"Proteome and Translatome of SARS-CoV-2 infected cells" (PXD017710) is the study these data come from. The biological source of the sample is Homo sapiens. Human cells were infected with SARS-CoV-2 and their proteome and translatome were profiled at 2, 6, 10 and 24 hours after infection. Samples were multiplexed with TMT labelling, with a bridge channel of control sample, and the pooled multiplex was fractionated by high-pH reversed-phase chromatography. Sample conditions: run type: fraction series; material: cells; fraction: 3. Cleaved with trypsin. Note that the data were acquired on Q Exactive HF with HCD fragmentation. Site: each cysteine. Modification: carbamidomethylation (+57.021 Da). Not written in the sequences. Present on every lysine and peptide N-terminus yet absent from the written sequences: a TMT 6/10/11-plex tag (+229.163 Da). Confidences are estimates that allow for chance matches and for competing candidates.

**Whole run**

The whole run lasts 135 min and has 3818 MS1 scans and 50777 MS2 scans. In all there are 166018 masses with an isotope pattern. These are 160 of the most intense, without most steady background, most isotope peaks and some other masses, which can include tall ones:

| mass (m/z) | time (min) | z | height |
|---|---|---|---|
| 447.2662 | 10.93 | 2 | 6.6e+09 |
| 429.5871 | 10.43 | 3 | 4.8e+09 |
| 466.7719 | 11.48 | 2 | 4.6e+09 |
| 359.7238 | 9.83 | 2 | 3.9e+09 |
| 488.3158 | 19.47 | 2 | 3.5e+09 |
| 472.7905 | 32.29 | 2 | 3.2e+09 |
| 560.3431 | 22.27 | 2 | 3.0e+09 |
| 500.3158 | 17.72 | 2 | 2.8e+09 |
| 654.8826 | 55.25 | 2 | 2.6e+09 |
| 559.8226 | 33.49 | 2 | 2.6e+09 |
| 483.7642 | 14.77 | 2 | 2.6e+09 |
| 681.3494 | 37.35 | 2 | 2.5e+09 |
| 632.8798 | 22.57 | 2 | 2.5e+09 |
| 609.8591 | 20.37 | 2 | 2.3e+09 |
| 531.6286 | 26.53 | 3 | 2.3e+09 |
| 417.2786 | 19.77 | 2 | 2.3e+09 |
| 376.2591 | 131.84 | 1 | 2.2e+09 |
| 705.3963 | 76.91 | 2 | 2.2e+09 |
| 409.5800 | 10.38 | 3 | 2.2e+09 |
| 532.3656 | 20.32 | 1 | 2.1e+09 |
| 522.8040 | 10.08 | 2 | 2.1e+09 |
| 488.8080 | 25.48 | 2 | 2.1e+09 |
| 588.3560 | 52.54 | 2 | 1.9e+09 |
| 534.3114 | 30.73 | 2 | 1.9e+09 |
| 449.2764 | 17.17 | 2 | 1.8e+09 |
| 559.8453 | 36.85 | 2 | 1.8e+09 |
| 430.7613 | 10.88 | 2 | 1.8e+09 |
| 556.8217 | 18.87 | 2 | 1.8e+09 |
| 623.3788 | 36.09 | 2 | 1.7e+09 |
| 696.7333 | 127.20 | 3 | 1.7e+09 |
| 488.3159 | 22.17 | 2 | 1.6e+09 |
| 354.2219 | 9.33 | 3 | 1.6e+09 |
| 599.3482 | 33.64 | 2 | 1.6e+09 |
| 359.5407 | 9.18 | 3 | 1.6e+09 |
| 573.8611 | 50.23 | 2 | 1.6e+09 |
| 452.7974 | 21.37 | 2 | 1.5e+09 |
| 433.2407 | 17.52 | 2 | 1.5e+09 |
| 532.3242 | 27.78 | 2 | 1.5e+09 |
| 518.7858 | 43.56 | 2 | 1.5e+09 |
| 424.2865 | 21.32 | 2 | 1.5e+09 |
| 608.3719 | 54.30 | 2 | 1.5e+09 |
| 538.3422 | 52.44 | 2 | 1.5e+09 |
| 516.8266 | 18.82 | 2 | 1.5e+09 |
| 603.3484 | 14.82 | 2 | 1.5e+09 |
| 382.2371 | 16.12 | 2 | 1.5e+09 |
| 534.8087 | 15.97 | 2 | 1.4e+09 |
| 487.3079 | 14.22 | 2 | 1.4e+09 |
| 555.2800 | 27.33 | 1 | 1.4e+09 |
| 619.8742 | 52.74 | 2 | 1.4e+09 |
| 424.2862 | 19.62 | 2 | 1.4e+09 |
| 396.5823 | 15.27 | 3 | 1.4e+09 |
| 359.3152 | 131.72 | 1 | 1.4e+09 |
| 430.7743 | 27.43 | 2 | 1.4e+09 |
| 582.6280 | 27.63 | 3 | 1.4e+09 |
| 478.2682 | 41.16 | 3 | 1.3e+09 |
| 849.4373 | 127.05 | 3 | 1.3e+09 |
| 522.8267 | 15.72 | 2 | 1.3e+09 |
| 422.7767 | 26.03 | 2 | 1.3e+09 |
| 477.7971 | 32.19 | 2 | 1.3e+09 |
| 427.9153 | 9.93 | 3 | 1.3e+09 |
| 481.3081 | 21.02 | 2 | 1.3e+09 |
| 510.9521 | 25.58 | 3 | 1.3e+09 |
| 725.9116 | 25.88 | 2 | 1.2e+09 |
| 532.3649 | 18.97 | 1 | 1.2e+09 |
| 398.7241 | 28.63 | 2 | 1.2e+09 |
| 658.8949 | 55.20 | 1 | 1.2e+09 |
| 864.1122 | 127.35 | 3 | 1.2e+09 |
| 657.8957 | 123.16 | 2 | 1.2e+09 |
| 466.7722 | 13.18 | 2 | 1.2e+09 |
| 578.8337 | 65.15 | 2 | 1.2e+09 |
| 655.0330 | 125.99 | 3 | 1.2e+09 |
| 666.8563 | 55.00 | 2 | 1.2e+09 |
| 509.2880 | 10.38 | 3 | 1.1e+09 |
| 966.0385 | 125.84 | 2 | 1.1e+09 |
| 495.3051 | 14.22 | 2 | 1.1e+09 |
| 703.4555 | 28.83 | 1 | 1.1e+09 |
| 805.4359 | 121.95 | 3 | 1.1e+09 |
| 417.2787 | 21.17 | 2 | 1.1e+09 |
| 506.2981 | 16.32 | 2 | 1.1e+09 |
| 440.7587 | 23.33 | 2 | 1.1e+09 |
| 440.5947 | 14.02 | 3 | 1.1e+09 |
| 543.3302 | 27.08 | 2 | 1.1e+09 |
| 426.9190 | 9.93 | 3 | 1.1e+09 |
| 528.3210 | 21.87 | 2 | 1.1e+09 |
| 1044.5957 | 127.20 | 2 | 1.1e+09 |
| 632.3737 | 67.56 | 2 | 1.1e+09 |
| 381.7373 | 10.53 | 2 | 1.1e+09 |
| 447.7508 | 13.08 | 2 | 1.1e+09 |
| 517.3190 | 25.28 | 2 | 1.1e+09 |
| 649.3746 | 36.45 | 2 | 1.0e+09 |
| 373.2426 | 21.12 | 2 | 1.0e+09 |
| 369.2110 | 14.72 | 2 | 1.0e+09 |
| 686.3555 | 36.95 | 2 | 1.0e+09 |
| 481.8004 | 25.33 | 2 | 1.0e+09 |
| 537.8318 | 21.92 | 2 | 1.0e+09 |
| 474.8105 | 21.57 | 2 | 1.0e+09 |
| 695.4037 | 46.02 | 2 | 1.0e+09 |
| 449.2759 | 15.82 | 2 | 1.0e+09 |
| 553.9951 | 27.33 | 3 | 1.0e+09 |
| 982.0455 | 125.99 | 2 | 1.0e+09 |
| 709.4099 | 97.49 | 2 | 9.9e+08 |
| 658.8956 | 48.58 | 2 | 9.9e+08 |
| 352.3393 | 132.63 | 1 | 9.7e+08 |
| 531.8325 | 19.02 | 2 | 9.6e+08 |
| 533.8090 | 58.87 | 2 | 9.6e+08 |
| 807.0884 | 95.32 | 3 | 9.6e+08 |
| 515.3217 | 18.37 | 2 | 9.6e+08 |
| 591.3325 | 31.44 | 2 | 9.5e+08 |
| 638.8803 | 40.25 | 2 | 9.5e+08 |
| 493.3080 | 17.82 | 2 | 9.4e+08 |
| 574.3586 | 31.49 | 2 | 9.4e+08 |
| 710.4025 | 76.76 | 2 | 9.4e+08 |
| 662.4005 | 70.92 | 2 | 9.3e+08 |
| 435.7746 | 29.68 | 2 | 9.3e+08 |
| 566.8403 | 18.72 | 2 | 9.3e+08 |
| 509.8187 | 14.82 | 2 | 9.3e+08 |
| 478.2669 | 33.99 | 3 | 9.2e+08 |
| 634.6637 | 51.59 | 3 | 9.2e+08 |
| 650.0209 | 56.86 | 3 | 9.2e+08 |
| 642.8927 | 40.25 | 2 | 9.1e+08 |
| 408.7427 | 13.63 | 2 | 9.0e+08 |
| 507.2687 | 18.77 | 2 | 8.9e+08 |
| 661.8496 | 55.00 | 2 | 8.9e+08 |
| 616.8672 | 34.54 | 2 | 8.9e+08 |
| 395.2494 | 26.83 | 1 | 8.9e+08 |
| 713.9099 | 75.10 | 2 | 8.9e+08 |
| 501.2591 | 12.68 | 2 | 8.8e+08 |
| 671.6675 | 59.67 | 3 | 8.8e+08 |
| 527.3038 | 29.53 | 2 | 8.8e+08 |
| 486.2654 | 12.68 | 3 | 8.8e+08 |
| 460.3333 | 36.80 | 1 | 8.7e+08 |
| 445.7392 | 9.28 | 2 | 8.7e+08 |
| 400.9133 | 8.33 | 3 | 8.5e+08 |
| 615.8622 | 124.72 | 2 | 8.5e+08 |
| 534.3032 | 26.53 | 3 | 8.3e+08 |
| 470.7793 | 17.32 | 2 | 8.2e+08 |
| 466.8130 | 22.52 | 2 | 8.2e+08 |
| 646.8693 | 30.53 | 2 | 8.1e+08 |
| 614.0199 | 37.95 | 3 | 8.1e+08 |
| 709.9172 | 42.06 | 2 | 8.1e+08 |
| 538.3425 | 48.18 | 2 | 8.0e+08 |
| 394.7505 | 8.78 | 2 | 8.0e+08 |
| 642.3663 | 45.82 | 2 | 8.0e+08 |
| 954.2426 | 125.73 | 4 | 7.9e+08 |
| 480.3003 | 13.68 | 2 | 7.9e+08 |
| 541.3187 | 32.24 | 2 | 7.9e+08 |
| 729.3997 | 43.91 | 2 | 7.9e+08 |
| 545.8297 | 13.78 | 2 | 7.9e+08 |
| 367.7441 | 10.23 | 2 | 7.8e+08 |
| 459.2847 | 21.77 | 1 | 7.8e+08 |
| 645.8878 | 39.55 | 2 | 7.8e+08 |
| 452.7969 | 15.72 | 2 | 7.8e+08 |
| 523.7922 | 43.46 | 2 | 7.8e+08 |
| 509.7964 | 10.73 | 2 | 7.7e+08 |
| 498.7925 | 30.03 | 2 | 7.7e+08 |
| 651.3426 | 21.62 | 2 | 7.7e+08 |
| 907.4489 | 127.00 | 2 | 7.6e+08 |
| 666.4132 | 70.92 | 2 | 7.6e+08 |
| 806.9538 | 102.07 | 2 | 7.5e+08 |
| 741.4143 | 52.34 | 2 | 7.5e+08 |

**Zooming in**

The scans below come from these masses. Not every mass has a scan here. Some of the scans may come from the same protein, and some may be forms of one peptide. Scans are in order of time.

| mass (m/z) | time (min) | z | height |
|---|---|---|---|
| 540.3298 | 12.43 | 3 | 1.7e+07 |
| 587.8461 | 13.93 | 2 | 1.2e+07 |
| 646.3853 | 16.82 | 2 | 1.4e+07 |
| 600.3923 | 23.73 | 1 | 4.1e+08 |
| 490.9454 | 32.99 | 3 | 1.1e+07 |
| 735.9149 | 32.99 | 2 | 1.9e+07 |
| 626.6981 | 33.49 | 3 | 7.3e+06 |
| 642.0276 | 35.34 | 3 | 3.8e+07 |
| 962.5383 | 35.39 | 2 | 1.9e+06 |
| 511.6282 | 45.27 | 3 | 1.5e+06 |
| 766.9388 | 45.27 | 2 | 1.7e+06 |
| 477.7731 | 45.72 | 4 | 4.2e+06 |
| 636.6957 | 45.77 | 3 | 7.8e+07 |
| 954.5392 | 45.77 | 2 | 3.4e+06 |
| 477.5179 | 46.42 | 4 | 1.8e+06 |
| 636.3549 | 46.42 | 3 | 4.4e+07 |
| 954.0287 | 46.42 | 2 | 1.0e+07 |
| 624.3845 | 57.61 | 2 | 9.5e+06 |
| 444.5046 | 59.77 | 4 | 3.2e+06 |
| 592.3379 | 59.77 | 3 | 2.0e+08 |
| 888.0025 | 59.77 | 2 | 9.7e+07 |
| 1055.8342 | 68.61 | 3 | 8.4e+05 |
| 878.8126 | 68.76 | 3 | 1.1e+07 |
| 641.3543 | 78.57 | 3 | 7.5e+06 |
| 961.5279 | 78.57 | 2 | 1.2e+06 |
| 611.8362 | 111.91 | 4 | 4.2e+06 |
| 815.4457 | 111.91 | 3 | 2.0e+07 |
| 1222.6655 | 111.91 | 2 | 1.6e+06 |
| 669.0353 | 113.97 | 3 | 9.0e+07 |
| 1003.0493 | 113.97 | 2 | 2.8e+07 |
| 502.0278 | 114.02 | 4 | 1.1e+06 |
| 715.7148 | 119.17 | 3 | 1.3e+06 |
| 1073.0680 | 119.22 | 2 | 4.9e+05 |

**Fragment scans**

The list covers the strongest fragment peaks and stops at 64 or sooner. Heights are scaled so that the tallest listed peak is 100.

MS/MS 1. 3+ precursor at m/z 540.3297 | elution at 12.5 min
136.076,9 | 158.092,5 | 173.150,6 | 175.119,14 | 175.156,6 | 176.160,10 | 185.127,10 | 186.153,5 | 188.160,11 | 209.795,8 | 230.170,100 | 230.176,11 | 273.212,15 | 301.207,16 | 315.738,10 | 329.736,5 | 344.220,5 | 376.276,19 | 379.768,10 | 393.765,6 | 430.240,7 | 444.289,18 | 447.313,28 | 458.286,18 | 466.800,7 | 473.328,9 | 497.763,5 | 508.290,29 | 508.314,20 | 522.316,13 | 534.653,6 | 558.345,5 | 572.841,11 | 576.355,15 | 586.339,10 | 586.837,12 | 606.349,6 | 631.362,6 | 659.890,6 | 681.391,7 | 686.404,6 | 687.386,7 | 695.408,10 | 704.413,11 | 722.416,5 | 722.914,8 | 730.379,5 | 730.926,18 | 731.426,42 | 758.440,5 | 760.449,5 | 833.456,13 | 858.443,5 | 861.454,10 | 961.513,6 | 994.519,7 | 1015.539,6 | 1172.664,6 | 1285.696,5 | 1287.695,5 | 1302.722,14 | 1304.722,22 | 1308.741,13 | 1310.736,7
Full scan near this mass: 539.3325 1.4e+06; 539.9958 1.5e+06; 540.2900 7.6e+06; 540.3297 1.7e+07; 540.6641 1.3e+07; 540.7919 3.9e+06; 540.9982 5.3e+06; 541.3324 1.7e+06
Interpreted peaks: cleaved tag (230.170), a1 (273.212), b1 (301.207), b2^2 (329.736), y1 (376.276), b3^2 (393.765), y2 (447.313), b4^2 (458.286), b5^2 (522.316), precursor-NH3^3 (534.653), y3-H2O (558.345), y3 (576.355), b6^2 (586.837), y7^2 (659.890), y4-H2O (686.404), y4-NH3 (687.386), y4 (704.413), y5 (833.456), y6 (961.513), b6 (1172.664)
Call: AKQEQEAK
ID confidence: very strong, 99%
From: Lupus La protein (SSB, P05455)

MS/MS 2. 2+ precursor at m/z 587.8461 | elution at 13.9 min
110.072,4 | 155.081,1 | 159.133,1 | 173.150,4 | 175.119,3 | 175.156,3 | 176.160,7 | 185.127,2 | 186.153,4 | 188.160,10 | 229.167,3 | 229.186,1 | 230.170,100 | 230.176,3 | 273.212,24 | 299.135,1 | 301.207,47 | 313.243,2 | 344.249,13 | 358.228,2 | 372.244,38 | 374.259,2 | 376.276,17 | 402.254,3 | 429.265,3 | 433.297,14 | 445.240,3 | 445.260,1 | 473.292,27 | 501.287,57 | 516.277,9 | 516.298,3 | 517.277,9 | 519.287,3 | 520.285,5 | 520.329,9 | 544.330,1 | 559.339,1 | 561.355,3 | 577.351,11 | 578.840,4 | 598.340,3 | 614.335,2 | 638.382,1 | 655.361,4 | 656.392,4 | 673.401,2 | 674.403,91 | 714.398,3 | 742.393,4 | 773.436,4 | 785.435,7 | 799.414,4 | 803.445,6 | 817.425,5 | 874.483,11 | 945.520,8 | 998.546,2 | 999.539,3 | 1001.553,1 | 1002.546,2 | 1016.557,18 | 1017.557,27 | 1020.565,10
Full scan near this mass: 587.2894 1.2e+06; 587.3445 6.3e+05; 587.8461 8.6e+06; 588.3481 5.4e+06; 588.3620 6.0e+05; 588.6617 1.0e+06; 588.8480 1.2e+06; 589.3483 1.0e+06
Interpreted peaks: int. PG (155.081), cleaved tag (230.170), a1 (273.212), int. PGSG (299.135), b1 (301.207), a2 (344.249), b2 (372.244), y1 (376.276), y2 (433.297), a3 (473.292), b3 (501.287), y3 (520.329), y4-H2O (559.339), y4 (577.351), precursor-H2O^2 (578.840), b4 (598.340), b5 (655.361), y5-H2O (656.392), y5 (674.403), a6 (714.398), b6 (742.393), y6-H2O (785.435), b7 (799.414), y6 (803.445), y7 (874.483)
Call: AAQ[Deamidated]PGSGK
ID confidence: very strong, 99%
From: Lupus La protein (SSB, P05455)

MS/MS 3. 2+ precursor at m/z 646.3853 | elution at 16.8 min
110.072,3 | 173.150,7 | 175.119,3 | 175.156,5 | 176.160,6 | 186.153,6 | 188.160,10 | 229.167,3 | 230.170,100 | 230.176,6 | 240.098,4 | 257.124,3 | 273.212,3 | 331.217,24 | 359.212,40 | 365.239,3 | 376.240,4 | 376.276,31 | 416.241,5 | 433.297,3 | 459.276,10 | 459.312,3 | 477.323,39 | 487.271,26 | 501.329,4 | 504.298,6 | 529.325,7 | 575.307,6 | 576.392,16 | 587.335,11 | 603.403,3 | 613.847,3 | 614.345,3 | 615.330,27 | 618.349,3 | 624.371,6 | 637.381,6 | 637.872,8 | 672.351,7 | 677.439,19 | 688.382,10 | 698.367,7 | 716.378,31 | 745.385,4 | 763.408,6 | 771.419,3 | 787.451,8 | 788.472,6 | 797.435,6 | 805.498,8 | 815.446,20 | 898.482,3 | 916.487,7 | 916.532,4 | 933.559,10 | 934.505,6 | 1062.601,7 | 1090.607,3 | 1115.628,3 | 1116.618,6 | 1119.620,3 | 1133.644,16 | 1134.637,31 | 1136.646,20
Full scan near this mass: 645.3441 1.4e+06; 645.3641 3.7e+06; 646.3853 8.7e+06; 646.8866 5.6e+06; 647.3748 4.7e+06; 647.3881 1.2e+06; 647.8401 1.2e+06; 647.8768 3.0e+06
Interpreted peaks: cleaved tag (230.170), int. QQ (257.124), a1 (331.217), b1 (359.212), y1 (376.276), a2 (459.276), y2-H2O (459.312), y2 (477.323), b2 (487.271), y3 (576.392), a3 (587.335), b3 (615.330), precursor-H2O^2 (637.381), precursor-NH3^2 (637.872), y4 (677.439), a4 (688.382), b4-H2O (698.367), b4 (716.378), a5 (787.451), y5-NH3 (788.472), b5-H2O (797.435), y5 (805.498), b5 (815.446), b6-H2O (898.482), b6 (916.487), y6-NH3 (916.532), y6 (933.559)
Call: EQQTVTK
ID confidence: very strong, 99%
From: Uveal autoantigen with coiled-coil domains and ankyrin repeats (UACA, Q9BZF9)

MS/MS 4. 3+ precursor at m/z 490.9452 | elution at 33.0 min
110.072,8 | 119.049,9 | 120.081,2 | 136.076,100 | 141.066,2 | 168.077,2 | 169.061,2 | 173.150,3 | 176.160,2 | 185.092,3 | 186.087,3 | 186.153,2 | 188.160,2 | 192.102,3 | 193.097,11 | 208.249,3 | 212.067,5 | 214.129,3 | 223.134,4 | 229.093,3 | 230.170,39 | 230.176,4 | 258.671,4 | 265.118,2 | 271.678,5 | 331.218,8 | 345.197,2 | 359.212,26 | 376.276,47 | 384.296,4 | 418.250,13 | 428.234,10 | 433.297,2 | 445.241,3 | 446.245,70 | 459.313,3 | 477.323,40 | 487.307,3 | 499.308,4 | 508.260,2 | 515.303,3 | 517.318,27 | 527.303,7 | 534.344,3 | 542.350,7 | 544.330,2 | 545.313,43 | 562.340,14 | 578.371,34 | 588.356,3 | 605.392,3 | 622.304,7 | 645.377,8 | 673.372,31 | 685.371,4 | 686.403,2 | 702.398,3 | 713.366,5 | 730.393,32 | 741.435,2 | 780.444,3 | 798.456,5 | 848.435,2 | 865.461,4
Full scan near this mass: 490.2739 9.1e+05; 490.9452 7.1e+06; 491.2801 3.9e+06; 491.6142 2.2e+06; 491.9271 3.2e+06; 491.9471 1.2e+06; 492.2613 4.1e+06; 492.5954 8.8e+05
Interpreted peaks: immonium Y (136.076), int. QG (186.087), cleaved tag (230.170), int. YT (265.118), a1 (331.218), b1 (359.212), y1 (376.276), a2 (418.250), b2-H2O (428.234), b2 (446.245), y2-H2O (459.313), y2 (477.323), a3 (517.318), b3-H2O (527.303), b3 (545.313), y3 (578.371), a4 (645.377), b4 (673.372), a5 (702.398), b5-NH3 (713.366), b5 (730.393), y4 (741.435), y5-H2O (780.444), y5 (798.456)
Call: ESVQGYTTK
ID confidence: very strong, 99%
From: Ubiquitin carboxyl-terminal hydrolase 10 (USP10, Q14694)

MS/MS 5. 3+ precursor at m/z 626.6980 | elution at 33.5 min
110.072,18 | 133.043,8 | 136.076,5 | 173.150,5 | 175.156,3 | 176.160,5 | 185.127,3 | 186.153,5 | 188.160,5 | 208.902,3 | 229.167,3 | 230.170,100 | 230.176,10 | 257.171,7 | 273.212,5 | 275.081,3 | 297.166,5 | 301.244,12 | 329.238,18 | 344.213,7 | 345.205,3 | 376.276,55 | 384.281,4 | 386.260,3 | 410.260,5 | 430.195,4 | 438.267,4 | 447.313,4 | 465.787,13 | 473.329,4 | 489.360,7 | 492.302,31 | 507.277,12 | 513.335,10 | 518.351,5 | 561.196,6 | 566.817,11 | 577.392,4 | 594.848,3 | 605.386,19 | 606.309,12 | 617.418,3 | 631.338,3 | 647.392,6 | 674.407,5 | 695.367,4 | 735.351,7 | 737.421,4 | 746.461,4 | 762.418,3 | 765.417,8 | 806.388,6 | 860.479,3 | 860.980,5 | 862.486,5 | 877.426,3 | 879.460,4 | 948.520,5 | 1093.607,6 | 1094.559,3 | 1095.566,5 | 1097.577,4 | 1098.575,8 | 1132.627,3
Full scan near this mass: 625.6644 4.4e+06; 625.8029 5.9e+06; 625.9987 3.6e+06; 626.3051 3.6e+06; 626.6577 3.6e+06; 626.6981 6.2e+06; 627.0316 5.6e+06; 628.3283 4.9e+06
Interpreted peaks: cleaved tag (230.170), a1 (301.244), b1 (329.238), y1 (376.276), b4^2 (465.787), y2 (489.360), b6^2 (566.817), y3 (617.418), b7^2 (631.338), b8^2 (695.367), y4 (746.461), y6 (948.520), b6 (1132.627)
Call: VKEDSDEQIK
ID confidence: very strong, 99%
From: Uveal autoantigen with coiled-coil domains and ankyrin repeats (UACA, Q9BZF9)
Probably mixed in: NFDEAAK [z=2] - y2 (447.313), y3 (518.351), b3 (606.309), y4 (647.392), b4 (735.351), y5 (762.418), b5 (806.388), b6 (877.426)

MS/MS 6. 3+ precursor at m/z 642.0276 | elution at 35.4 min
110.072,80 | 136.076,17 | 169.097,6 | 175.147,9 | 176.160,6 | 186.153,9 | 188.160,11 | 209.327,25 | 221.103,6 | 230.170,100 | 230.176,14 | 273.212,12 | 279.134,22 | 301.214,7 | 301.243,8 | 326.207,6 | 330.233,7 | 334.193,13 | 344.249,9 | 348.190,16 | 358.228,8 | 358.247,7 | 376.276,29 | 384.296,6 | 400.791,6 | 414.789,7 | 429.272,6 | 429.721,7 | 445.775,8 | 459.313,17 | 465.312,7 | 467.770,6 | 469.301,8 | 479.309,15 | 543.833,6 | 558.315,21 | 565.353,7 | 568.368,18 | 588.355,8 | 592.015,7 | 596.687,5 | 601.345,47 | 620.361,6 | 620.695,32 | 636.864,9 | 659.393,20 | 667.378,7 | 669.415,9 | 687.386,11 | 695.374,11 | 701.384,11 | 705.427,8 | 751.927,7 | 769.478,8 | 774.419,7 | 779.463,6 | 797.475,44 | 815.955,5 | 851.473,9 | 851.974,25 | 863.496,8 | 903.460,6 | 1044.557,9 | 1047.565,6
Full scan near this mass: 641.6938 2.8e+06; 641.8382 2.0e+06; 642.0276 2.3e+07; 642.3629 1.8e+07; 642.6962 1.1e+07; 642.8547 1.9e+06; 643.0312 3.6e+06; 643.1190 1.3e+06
Interpreted peaks: cleaved tag (230.170), a1 (330.233), b1 (358.228), b2^2 (358.247), y1 (376.276), b3^2 (414.789), y2-CH4SO (459.313), b4^2 (479.309), b5^2 (543.833), y3-CH4SO (588.355), b6^2 (601.345), precursor-CH4SO^3 (620.695), b7^2 (636.864), y4-CH4SO (659.393), b8^2 (701.384), y5-CH4SO (774.419), y6-CH4SO (903.460)
Call: QKLEEDAEM[Oxidation]K
ID confidence: very strong, 99%
From: Lupus La protein (SSB, P05455)

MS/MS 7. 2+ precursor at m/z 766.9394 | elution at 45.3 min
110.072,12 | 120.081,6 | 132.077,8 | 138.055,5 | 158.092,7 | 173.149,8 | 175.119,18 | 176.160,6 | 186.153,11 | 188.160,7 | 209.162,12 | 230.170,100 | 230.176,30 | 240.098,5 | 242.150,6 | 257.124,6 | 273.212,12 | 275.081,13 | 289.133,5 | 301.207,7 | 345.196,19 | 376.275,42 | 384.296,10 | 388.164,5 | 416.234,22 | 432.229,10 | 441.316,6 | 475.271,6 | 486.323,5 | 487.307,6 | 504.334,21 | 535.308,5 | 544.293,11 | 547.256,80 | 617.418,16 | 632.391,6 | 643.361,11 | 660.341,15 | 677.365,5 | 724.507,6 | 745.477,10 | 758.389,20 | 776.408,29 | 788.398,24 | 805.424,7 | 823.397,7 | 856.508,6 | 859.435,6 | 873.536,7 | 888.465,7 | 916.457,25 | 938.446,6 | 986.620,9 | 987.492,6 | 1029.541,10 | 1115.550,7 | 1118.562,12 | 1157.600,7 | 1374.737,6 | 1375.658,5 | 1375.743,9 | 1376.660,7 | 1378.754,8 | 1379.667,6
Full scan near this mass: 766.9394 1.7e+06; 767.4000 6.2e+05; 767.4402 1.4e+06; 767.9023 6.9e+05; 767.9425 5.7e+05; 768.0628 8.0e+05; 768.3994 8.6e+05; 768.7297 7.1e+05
Interpreted peaks: cleaved tag (230.170), b1 (345.196), y1 (376.275), b2 (432.229), y2-H2O (486.323), y2-NH3 (487.307), y2 (504.334), b3 (547.256), y3 (617.418), b4 (660.341), y4 (745.477), b5 (788.398), y5-NH3 (856.508), y5 (873.536), a6 (888.465), b6 (916.457), y6 (986.620), b7 (1029.541), b8 (1157.600)
Call: DSDIQQLQK
ID confidence: very strong, 99%
From: Mediator of RNA polymerase II transcription subunit 4 (MED4, Q9NPJ6)
Probably mixed in: ADQVDTQQLMR [z=2] - y1 (175.119), b2 (416.234), b3 (544.293), b4 (643.361), b5 (758.389), y6 (776.408), b6 (859.435), b7 (987.492), b8 (1115.550), y9 (1118.562)

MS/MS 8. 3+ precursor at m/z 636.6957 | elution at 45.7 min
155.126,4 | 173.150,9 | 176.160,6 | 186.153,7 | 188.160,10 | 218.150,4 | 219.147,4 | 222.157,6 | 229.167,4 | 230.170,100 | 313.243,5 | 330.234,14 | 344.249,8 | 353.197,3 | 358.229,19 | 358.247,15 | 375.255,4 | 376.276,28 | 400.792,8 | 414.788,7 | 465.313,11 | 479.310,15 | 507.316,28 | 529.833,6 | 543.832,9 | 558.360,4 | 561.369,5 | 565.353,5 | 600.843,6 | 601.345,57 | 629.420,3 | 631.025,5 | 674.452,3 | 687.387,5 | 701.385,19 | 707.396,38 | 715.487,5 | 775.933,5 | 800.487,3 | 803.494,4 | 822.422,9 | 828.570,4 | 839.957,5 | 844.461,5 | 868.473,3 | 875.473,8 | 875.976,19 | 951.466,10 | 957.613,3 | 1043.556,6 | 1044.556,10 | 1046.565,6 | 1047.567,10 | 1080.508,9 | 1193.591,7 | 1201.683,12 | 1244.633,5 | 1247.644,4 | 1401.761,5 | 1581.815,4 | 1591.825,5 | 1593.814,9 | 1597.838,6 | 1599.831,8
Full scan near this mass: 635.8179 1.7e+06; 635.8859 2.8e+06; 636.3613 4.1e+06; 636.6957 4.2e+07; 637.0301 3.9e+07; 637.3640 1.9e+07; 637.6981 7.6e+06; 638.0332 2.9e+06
Compared with scan 6, the neutral mass is about 16.00 Da lighter. The peaks in common include scan 6's b1, b2^2, b3^2, b4^2, b5^2, b6^2, b8^2 and y1.
Interpreted peaks: cleaved tag (230.170), a1 (330.234), b1 (358.229), b2^2 (358.247), y1 (376.276), b3^2 (414.788), b4^2 (479.310), y2 (507.316), b5^2 (543.832), b6^2 (601.345), precursor-NH3^3 (631.025), b8^2 (701.385), y4 (707.396), b2 (715.487), y9^2 (775.933), y5 (822.422), b3 (828.570), y6 (951.466), b4 (957.613), y7 (1080.508), y8 (1193.591), b6 (1201.683), b8 (1401.761)
Call: QKLEEDAEMK
ID confidence: very strong, 99%
From: Lupus La protein (SSB, P05455)

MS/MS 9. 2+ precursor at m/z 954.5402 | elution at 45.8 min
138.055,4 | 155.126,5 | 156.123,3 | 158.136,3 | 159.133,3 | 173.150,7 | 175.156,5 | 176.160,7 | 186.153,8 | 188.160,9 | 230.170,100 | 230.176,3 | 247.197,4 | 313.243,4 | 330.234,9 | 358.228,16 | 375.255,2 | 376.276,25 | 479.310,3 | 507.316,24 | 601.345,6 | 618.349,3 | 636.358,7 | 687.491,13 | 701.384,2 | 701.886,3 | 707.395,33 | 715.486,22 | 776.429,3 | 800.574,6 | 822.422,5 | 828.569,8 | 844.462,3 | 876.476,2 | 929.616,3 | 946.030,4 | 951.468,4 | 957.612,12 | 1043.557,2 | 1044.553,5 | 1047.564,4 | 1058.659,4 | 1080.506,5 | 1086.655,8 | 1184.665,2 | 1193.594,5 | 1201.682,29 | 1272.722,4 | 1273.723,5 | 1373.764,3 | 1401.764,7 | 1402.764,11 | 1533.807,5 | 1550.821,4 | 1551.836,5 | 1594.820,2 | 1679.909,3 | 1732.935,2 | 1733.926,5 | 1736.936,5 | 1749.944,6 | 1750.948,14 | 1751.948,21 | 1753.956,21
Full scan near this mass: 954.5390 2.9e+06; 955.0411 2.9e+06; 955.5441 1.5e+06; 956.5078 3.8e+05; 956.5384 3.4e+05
The same neutral mass as scan 8, in a different charge state and at about the same time. Shared peaks include that scan's b8^2, y1, y2, y4, y5, y6, y7 and y8.
Interpreted peaks: cleaved tag (230.170), a1 (330.234), b1 (358.228), y1 (376.276), y2 (507.316), b6^2 (601.345), y3-H2O (618.349), y3 (636.358), a2 (687.491), b8^2 (701.384), b8^2 iso1 (701.886), y4 (707.395), b2 (715.486), a3 (800.574), y5 (822.422), b3 (828.569), a4 (929.616), precursor-NH3^2 (946.030), y6 (951.468), b4 (957.612), a5 (1058.659), y7 (1080.506), b5 (1086.655), b6-NH3 (1184.665), y8 (1193.594), b6 (1201.682), b7 (1272.722), b7 iso1 (1273.723), a8 (1373.764), b8 (1401.764)
Call: QKLEEDAEMK
ID confidence: very strong, 99%
From: Lupus La protein (SSB, P05455)

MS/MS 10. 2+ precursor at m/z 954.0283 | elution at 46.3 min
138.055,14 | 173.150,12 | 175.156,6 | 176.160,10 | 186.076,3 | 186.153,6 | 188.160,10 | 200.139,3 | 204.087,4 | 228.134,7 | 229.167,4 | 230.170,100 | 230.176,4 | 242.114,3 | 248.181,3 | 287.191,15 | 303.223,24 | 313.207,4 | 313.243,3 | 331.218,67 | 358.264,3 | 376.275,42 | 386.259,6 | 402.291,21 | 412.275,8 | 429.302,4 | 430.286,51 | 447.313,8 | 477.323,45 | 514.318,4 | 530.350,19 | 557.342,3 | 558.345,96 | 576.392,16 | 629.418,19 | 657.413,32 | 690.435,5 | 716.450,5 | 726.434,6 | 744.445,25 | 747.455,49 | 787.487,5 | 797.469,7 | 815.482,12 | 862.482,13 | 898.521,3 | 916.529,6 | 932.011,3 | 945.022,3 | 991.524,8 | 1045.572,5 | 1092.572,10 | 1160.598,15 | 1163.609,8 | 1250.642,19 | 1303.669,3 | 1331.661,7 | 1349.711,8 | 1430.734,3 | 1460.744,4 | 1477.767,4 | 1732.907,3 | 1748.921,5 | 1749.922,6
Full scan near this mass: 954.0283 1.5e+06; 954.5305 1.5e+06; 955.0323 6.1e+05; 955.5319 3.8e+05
Interpreted peaks: int. VQ-CO (200.139), int. VQ (228.134), cleaved tag (230.170), a1 (303.223), b1 (331.218), y1-H2O (358.264), y1 (376.275), a2 (402.291), b2-H2O (412.275), b2 (430.286), y2 (477.323), a3 (530.350), b3 (558.345), y3 (576.392), a4 (629.418), b4 (657.413), y4 (690.435), a5 (716.450), b5-H2O (726.434), b5 (744.445), y5 (747.455), a6 (787.487), b6-H2O (797.469), b6 (815.482), y6 (862.482), b7-H2O (898.521), b7 (916.529), precursor-H2O^2 (945.022), y7 (991.524), b8 (1045.572), y8 (1092.572), b9 (1160.598), y9 (1163.609), y10 (1250.642), a11 (1303.669), b11 (1331.661), y11 (1349.711), b12 (1430.734), y12-NH3 (1460.744), y12 (1477.767)
Call: TVQVSATEDGNVTK
ID confidence: very strong, 99%
From: Gasdermin-E (GSDME, O60443)

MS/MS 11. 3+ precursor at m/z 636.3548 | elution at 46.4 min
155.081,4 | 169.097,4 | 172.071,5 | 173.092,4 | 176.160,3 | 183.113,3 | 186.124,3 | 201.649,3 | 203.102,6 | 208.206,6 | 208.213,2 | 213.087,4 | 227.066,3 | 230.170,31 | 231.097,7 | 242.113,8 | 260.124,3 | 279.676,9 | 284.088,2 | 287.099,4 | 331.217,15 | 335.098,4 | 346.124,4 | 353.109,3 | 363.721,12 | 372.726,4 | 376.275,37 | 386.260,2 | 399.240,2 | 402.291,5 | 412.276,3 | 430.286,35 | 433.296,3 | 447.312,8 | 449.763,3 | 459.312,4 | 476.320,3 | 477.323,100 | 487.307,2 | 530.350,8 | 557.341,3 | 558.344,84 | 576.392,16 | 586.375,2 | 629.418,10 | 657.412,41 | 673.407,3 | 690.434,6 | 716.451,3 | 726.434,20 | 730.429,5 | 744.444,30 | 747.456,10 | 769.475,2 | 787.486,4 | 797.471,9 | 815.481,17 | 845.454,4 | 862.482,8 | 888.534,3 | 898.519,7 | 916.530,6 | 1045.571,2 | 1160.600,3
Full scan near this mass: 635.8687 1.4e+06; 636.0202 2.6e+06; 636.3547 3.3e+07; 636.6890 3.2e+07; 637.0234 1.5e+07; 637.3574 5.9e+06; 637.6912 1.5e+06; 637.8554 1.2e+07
Same neutral mass as scan 10, in a different charge state and at about the same time. Recurring here: that scan's b8, b9, y1, y2, y3, y4, y5 and y6.
Interpreted peaks: int. AT-H2O (155.081), int. GN (172.071), int. AT (173.092), int. TE-CO (203.102), int. TE-H2O (213.087), cleaved tag (230.170), int. TE (231.097), int. SAT-H2O (242.113), int. SAT (260.124), int. DGN (287.099), b1 (331.217), int. TED (346.124), y1 (376.275), a2 (402.291), b2-H2O (412.276), b2 (430.286), y2-H2O (459.312), y2 (477.323), a3 (530.350), b3 (558.344), y3 (576.392), a4 (629.418), b4 (657.412), y4-NH3 (673.407), y4 (690.434), a5 (716.451), b5-H2O (726.434), y5-NH3 (730.429), b5 (744.444), y5 (747.456), a6 (787.486), b6-H2O (797.471), b6 (815.481), y6-NH3 (845.454), y6 (862.482), a7 (888.534), b7-H2O (898.519), b7 (916.530), b8 (1045.571), b9 (1160.600)
Call: TVQVSATEDGNVTK
ID confidence: very strong, 99%
From: Gasdermin-E (GSDME, O60443)

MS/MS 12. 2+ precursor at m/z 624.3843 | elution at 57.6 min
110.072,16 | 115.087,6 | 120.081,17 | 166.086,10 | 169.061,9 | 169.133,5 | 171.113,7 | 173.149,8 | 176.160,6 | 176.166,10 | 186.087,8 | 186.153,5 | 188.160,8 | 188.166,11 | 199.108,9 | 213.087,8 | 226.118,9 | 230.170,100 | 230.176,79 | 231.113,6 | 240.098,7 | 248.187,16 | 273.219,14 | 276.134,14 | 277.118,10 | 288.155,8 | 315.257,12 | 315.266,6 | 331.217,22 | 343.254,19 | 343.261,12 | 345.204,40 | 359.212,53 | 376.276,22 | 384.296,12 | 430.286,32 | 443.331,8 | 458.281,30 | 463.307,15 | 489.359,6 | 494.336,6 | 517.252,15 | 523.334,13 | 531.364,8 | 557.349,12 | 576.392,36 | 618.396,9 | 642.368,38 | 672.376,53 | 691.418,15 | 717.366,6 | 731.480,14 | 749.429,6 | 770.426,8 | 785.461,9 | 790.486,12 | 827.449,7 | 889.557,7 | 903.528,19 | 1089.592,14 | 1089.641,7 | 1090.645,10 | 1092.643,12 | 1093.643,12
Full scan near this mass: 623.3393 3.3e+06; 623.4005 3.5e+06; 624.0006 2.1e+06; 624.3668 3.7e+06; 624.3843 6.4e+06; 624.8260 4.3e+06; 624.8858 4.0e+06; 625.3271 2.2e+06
Interpreted peaks: cleaved tag (230.170), a1 (331.217), b1 (359.212), y1 (376.276), a2 (430.286), b2 (458.281), y2 (463.307), b3 (557.349), y3 (576.392), b4 (672.376), y4 (691.418), b5 (785.461), y5 (790.486), y6 (889.557)
Call: EVVDLSK
ID confidence: very strong, 99%
From: Uveal autoantigen with coiled-coil domains and ankyrin repeats (UACA, Q9BZF9)

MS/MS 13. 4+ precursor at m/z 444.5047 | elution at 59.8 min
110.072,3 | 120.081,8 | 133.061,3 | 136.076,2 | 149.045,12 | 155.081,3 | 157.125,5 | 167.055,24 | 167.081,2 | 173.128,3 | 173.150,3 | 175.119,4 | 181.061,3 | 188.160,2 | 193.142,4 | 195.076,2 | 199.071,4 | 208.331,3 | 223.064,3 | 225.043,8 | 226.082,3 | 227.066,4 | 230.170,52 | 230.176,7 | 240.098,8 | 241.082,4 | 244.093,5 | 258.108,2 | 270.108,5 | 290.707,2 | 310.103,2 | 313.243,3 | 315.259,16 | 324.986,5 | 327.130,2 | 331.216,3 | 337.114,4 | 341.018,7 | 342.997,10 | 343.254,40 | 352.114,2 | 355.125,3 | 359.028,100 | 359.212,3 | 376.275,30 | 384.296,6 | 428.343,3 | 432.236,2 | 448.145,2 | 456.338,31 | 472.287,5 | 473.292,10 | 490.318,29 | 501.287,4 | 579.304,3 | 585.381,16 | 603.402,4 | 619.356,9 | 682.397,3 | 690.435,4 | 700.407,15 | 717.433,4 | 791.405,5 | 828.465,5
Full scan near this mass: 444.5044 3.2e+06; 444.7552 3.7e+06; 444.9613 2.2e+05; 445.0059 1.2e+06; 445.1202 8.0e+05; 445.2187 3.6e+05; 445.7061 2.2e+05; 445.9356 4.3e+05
Interpreted peaks: cleaved tag (230.170), a1 (315.259), b1 (343.254), y1 (376.275), a2 (428.343), b2 (456.338), y2-NH3 (473.292), y2 (490.318), b3 (585.381), y3 (603.402), b4-H2O (682.397), y4 (690.435), b4 (700.407), b5 (828.465)
Call: IIEDQQESLNK
ID confidence: very strong, 99%
From: Lupus La protein (SSB, P05455)

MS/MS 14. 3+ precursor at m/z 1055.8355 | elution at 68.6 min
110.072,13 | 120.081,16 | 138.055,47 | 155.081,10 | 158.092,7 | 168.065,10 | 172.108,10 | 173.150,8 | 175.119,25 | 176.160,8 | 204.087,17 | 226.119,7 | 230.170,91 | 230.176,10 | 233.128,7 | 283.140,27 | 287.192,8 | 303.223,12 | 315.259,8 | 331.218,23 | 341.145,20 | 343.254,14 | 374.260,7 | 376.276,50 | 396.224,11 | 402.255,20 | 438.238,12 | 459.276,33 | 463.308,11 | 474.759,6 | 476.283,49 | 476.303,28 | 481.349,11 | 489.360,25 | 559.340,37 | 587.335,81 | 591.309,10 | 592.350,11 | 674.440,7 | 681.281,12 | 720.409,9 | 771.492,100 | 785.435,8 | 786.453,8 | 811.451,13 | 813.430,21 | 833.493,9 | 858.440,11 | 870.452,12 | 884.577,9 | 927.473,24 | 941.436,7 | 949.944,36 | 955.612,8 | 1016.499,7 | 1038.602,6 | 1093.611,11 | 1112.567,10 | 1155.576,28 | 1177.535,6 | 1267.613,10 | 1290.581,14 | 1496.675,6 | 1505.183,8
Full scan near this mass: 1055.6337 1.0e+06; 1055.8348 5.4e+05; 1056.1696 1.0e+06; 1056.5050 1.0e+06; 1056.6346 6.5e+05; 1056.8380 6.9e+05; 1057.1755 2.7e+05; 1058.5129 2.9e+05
Interpreted peaks: immonium F (120.081), y1-NH3 (158.092), y1 (175.119), int. PGA (226.119), cleaved tag (230.170), int. GQP (283.140), a1 (303.223), b1 (331.218), int. PEGG (341.145), a2 (374.260), b2 (402.255), y8^2 (438.238), b3 (459.276), y4 (476.283), a4 (559.340), b4 (587.335), y5 (591.309), a6 (785.435), b6 (813.430), y8-NH3 (858.440), b7 (870.452), b8 (927.473), y17-NH3^2 (941.436), y17^2 (949.944), y11-NH3 (1155.576), b12 (1267.613)
Call: TAGQPEGGPGADFGQSCFPAEAGRDTLSR
ID confidence: strong, 90%
From: Ubiquitin carboxyl-terminal hydrolase 10 (USP10, Q14694)

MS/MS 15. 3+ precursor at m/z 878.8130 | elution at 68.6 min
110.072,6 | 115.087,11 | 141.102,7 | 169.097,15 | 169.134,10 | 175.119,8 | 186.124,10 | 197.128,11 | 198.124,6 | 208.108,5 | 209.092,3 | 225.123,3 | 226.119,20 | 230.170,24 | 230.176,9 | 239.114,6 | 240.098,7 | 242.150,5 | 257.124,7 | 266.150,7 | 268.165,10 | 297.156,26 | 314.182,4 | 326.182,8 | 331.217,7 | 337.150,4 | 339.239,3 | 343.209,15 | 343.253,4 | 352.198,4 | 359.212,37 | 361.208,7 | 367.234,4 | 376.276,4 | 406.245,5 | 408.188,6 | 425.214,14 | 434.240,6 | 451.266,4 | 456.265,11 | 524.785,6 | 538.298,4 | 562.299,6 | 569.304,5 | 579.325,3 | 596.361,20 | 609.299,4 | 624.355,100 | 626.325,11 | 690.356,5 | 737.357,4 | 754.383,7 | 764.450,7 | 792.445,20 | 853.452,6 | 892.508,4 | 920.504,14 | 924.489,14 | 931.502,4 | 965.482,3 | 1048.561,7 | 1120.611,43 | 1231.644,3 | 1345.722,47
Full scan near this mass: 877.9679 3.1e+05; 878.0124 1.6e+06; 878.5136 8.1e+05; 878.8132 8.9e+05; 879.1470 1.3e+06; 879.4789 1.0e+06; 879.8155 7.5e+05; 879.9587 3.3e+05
Interpreted peaks: int. PA-CO (141.102), int. PA (169.097), int. PV-CO (169.134), y1 (175.119), int. PV (197.128), int. QP-CO (198.124), int. QP (226.119), cleaved tag (230.170), int. QL (242.150), int. QQ (257.124), int. PPA (266.150), int. PVA (268.165), int. PAQ (297.156), y3-NH3 (326.182), a1 (331.217), y3 (343.209), b1 (359.212), int. PVAV (367.234), int. PAQQ (425.214), int. PPAPA (434.240), b2 (456.265), int. PAQQL (538.298), int. PPAPAQ (562.299), y5 (569.304), a4 (596.361), y6-NH3 (609.299), b4 (624.355), y6 (626.325), y7-NH3 (737.357), y7 (754.383), a6 (764.450), b6 (792.445), y8 (853.452), a7 (892.508), b7 (920.504), y9 (924.489), b8 (1048.561), y11 (1120.611), y12-NH3 (1231.644), y13 (1345.722)
Call: EPPAPAQQLQPQPVAVQGPEPAR
ID confidence: very strong, 99%
From: Putative divalent cation/proton antiporter TMEM165 (TMEM165, Q9HC07)

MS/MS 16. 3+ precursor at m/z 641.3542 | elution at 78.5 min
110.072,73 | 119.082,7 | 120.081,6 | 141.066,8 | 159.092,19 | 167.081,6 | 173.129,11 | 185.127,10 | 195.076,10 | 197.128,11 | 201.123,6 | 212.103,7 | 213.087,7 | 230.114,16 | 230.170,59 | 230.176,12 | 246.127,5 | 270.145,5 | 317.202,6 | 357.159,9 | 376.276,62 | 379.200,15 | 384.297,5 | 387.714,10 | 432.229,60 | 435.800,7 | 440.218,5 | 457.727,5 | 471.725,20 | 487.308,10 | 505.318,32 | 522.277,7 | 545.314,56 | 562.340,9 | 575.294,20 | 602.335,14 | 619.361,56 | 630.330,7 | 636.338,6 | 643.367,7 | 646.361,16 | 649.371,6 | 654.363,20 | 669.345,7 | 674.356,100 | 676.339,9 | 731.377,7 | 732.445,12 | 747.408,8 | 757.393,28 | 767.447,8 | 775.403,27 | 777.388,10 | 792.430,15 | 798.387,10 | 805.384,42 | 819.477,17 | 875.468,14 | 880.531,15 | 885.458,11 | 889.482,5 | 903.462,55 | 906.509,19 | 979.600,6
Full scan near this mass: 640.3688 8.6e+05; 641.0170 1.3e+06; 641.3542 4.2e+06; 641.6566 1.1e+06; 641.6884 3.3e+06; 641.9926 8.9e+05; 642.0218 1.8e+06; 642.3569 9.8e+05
Interpreted peaks: int. IS-CO (173.129), int. IS (201.123), int. TQ-H2O (212.103), int. TQ (230.114), cleaved tag (230.170), b1 (317.202), y1 (376.276), b2 (432.229), y2-H2O (487.308), y2 (505.318), b3 (545.314), y3-NH3 (602.335), y3 (619.361), a4 (646.361), b4 (674.356), y4 (732.445), a5 (747.408), b5-H2O (757.393), b5 (775.403), y5 (819.477), a6 (875.468), b6-H2O (885.458), y6-NH3 (889.482), b6 (903.462), y6 (906.509)
Call: SDLETQISSLNEK
ID confidence: very strong, 99%
From: Uveal autoantigen with coiled-coil domains and ankyrin repeats (UACA, Q9BZF9)

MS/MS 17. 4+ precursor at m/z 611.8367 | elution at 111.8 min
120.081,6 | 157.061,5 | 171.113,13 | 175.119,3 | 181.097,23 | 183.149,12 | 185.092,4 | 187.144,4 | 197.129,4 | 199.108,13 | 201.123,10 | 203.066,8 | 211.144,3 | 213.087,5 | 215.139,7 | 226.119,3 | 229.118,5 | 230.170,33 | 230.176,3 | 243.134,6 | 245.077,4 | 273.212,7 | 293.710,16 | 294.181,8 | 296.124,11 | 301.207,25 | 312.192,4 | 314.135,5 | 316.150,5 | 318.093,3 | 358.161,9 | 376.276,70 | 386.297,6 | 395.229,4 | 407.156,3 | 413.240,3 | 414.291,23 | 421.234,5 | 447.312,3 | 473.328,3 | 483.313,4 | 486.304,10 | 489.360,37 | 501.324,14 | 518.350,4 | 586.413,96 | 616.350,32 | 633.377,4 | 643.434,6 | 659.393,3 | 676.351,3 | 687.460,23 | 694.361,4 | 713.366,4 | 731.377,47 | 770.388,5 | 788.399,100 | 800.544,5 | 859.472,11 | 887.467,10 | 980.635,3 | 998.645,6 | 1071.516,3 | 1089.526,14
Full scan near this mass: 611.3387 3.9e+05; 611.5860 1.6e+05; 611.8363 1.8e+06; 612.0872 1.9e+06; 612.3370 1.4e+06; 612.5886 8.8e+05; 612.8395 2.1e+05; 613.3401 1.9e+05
Interpreted peaks: int. PT-CO (171.113), int. PT-H2O (181.097), int. PL-CO (183.149), int. DP-CO (185.092), int. TL-CO (187.144), int. TL-H2O (197.129), int. PT (199.108), int. LS (201.123), int. SD (203.066), int. PL (211.144), int. DP (213.087), int. TL (215.139), int. DL (229.118), cleaved tag (230.170), int. LE (243.134), int. ED (245.077), a1 (273.212), y3^2 (293.710), int. PTL-H2O (294.181), int. DPT-H2O (296.124), b1 (301.207), int. PTL (312.192), int. DPT (314.135), int. LSD (316.150), int. SDD (318.093), int. DLE (358.161), y1 (376.276), a2 (386.297), int. PTLT (413.240), b2 (414.291), a3 (473.328), b3-H2O (483.313), y2 (489.360), b3 (501.324), y3 (586.413), b4 (616.350), y4 (687.460), b5-H2O (713.366), b5 (731.377), b6-H2O (770.388), b6 (788.399), y5 (800.544), a7 (859.472), b7 (887.467), y7-H2O (980.635), y7 (998.645), b9-H2O (1071.516), b9 (1089.526)
Call: ALSDDGVSDLEDPTLTPLK
ID confidence: very strong, 99%
From: Gasdermin-E (GSDME, O60443)

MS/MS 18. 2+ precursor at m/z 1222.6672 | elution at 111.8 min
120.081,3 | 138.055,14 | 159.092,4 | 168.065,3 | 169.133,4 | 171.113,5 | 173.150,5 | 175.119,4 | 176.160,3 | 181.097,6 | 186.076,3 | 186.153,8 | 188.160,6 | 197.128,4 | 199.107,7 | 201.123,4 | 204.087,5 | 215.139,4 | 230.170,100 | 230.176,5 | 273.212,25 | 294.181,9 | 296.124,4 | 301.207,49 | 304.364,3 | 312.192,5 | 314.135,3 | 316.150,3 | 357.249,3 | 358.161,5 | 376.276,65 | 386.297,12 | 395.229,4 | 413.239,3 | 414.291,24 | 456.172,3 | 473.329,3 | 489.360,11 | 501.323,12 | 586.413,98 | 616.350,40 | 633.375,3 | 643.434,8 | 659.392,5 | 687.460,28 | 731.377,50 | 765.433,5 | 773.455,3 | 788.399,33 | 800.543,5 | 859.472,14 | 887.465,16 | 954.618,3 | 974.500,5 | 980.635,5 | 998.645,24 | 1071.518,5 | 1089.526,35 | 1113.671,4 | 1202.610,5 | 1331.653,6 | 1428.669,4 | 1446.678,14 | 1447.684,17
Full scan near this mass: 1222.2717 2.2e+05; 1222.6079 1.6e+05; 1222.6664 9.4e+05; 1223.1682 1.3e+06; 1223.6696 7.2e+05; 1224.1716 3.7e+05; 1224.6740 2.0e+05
Same neutral mass as scan 17, in a different charge state and at about the same time. Recurring here: scan 17's b7, b9, y1, y2, y3, y4, y5 and y7.
Interpreted peaks: int. PT-CO (171.113), int. PT-H2O (181.097), int. TL-H2O (197.128), int. PT (199.107), int. LS (201.123), int. TL (215.139), cleaved tag (230.170), a1 (273.212), int. PTL-H2O (294.181), int. DPT-H2O (296.124), b1 (301.207), int. PTL (312.192), int. DPT (314.135), int. LSD (316.150), int. DLE (358.161), y1 (376.276), a2 (386.297), int. PTLT (413.239), b2 (414.291), a3 (473.329), y2 (489.360), b3 (501.323), y3 (586.413), b4 (616.350), y4 (687.460), b5 (731.377), b6 (788.399), y5 (800.543), a7 (859.472), b7 (887.465), b8 (974.500), y7-H2O (980.635), y7 (998.645), b9-H2O (1071.518), b9 (1089.526), y8 (1113.671), b10 (1202.610), b11 (1331.653), b12-H2O (1428.669), b12 (1446.678), b12 iso1 (1447.684)
Call: ALSDDGVSDLEDPTLTPLK
ID confidence: very strong, 99%
From: Gasdermin-E (GSDME, O60443)

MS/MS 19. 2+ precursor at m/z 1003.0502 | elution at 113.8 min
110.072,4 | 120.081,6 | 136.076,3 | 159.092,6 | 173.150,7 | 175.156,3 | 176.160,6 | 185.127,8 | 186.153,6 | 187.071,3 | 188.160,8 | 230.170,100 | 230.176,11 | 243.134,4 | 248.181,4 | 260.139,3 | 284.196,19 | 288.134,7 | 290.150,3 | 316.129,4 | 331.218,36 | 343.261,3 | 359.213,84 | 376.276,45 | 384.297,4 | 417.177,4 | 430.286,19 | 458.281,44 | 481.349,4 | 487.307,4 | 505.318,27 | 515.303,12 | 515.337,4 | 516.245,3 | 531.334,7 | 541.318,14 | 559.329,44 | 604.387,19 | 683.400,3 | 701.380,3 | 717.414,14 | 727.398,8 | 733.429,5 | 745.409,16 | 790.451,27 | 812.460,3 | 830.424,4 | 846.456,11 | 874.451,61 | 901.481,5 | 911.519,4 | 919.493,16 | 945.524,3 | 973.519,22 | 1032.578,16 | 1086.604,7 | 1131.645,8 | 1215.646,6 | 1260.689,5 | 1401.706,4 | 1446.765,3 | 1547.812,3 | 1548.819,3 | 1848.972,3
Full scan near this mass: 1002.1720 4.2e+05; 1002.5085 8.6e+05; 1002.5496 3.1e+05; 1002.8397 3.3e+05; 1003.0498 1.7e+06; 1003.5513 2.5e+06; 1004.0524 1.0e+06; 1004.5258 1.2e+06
Interpreted peaks: immonium W (159.092), int. EG (187.071), cleaved tag (230.170), int. LE (243.134), int. TW-CO (260.139), int. TW (288.134), int. WE (316.129), a1 (331.218), b1 (359.213), y1 (376.276), int. TWE (417.177), a2 (430.286), b2 (458.281), y2-H2O (487.307), y2 (505.318), int. VTWE (516.245), a3 (531.334), b3-H2O (541.318), b3 (559.329), y3 (604.387), a4 (717.414), b4-H2O (727.398), y4 (733.429), b4 (745.409), y5 (790.451), a5 (846.456), b5 (874.451), y6-H2O (901.481), y6 (919.493), a6 (945.524), b6 (973.519), y7 (1032.578), b7 (1086.604), y8 (1131.645), b8 (1215.646), y9 (1260.689), b10 (1401.706), y10 (1446.765), y11 (1547.812), y11 iso1 (1548.819)
Call: EVTWEVLEGEVEK
ID confidence: very strong, 99%
From: Lupus La protein (SSB, P05455)

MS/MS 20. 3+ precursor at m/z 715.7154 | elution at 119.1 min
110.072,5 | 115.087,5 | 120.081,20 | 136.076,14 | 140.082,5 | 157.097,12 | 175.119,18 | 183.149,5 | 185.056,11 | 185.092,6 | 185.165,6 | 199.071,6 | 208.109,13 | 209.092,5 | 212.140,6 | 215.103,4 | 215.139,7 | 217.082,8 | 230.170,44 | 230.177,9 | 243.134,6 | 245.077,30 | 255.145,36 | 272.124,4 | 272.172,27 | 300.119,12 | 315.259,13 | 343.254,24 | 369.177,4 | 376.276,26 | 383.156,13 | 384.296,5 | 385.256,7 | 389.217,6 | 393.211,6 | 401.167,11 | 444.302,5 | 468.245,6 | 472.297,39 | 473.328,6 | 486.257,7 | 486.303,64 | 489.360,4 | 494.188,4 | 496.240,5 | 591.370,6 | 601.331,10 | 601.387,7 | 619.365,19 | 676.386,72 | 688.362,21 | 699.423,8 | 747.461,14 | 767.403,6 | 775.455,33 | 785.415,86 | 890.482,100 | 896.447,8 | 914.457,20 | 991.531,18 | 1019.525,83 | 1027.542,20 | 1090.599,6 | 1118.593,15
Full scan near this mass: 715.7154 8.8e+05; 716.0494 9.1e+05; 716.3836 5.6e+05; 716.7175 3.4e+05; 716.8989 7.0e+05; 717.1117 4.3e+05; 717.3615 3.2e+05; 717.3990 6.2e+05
Interpreted peaks: immonium F (120.081), int. GV (157.097), y1 (175.119), int. PS (185.092), int. DT-H2O (199.071), int. VD (215.103), int. TL (215.139), int. DT (217.082), cleaved tag (230.170), int. IE (243.134), int. DE (245.077), y2-NH3 (255.145), int. GVD (272.124), y2 (272.172), int. PSD (300.119), a1 (315.259), b1 (343.254), y3 (385.256), y7^2 (393.211), int. GVDE (401.167), a2 (444.302), b2 (472.297), y4 (486.303), a3 (591.370), y5 (601.331), b3 (619.365), b4 (676.386), y6 (688.362), a5 (747.461), y7-H2O (767.403), b5 (775.455), y7 (785.415), b6 (890.482), y8-H2O (896.447), y8 (914.457), a7 (991.531), b7 (1019.525), y9 (1027.542), a8 (1090.599), b8 (1118.593)
Call: IEFGVDEVIEPSDTLPR
ID confidence: very strong, 99%
From: Ubiquitin carboxyl-terminal hydrolase 10 (USP10, Q14694)

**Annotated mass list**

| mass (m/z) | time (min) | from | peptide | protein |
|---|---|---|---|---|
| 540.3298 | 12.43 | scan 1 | AKQEQEAK | SSB |
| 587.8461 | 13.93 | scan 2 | AAQ[Deamidated]PGSGK | SSB |
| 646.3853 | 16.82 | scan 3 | EQQTVTK | UACA |
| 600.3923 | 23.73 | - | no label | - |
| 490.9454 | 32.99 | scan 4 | ESVQGYTTK | USP10 |
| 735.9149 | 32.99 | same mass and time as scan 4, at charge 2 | ESVQGYTTK | USP10 |
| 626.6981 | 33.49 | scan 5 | VKEDSDEQIK | UACA |
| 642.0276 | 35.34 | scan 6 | QKLEEDAEM[Oxidation]K | SSB |
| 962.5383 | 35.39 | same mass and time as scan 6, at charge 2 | QKLEEDAEM[Oxidation]K | SSB |
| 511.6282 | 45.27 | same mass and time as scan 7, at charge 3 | DSDIQQLQK | MED4 |
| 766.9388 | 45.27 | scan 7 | DSDIQQLQK | MED4 |
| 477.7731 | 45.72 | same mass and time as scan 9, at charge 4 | QKLEEDAEMK | SSB |
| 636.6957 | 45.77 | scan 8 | QKLEEDAEMK | SSB |
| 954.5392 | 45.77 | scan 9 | QKLEEDAEMK | SSB |
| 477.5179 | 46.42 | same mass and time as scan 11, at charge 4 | TVQVSATEDGNVTK | GSDME |
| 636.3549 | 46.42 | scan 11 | TVQVSATEDGNVTK | GSDME |
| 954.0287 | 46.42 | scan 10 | TVQVSATEDGNVTK | GSDME |
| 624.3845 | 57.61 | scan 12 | EVVDLSK | UACA |
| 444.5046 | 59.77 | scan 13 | IIEDQQESLNK | SSB |
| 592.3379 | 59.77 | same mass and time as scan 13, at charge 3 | IIEDQQESLNK | SSB |
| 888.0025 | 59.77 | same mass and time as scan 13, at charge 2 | IIEDQQESLNK | SSB |
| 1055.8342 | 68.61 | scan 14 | TAGQPEGGPGADFGQSCFPAEAGRDTLSR | USP10 |
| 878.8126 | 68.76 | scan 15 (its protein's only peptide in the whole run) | EPPAPAQQLQPQPVAVQGPEPAR | TMEM165 (rests on one peptide) |
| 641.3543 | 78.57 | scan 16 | SDLETQISSLNEK | UACA |
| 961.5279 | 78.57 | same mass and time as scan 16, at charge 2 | SDLETQISSLNEK | UACA |
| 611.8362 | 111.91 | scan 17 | ALSDDGVSDLEDPTLTPLK | GSDME |
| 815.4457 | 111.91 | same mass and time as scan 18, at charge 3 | ALSDDGVSDLEDPTLTPLK | GSDME |
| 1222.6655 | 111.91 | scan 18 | ALSDDGVSDLEDPTLTPLK | GSDME |
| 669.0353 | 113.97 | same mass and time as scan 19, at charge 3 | EVTWEVLEGEVEK | SSB |
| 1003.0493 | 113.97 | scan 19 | EVTWEVLEGEVEK | SSB |
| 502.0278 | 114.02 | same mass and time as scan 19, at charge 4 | EVTWEVLEGEVEK | SSB |
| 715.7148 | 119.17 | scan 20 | IEFGVDEVIEPSDTLPR | USP10 |
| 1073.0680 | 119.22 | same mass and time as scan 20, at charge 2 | IEFGVDEVIEPSDTLPR | USP10 |

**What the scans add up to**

- Scans 1, 2, 6, 8, 9, 13 and 19: 5 peptides of Lupus La protein (SSB, P05455). These scans cover residues 207-224, 300-312, 318-328 and 345-352 of its 408 residues.
- Scans 3, 5, 12 and 16: 4 peptides of Uveal autoantigen with coiled-coil domains and ankyrin repeats (UACA, Q9BZF9). These scans cover residues 484-493, 1145-1151, 1222-1228 and 1234-1246 of its 1416 residues.
- Scans 4, 14 and 20: 3 peptides of Ubiquitin carboxyl-terminal hydrolase 10 (USP10, Q14694). These scans cover residues 57-73, 238-266 and 654-662 of its 798 residues.
- Scans 10, 11, 17 and 18: 2 peptides of Gasdermin-E (GSDME, O60443). These scans cover residues 190-203 and 422-440 of its 496 residues.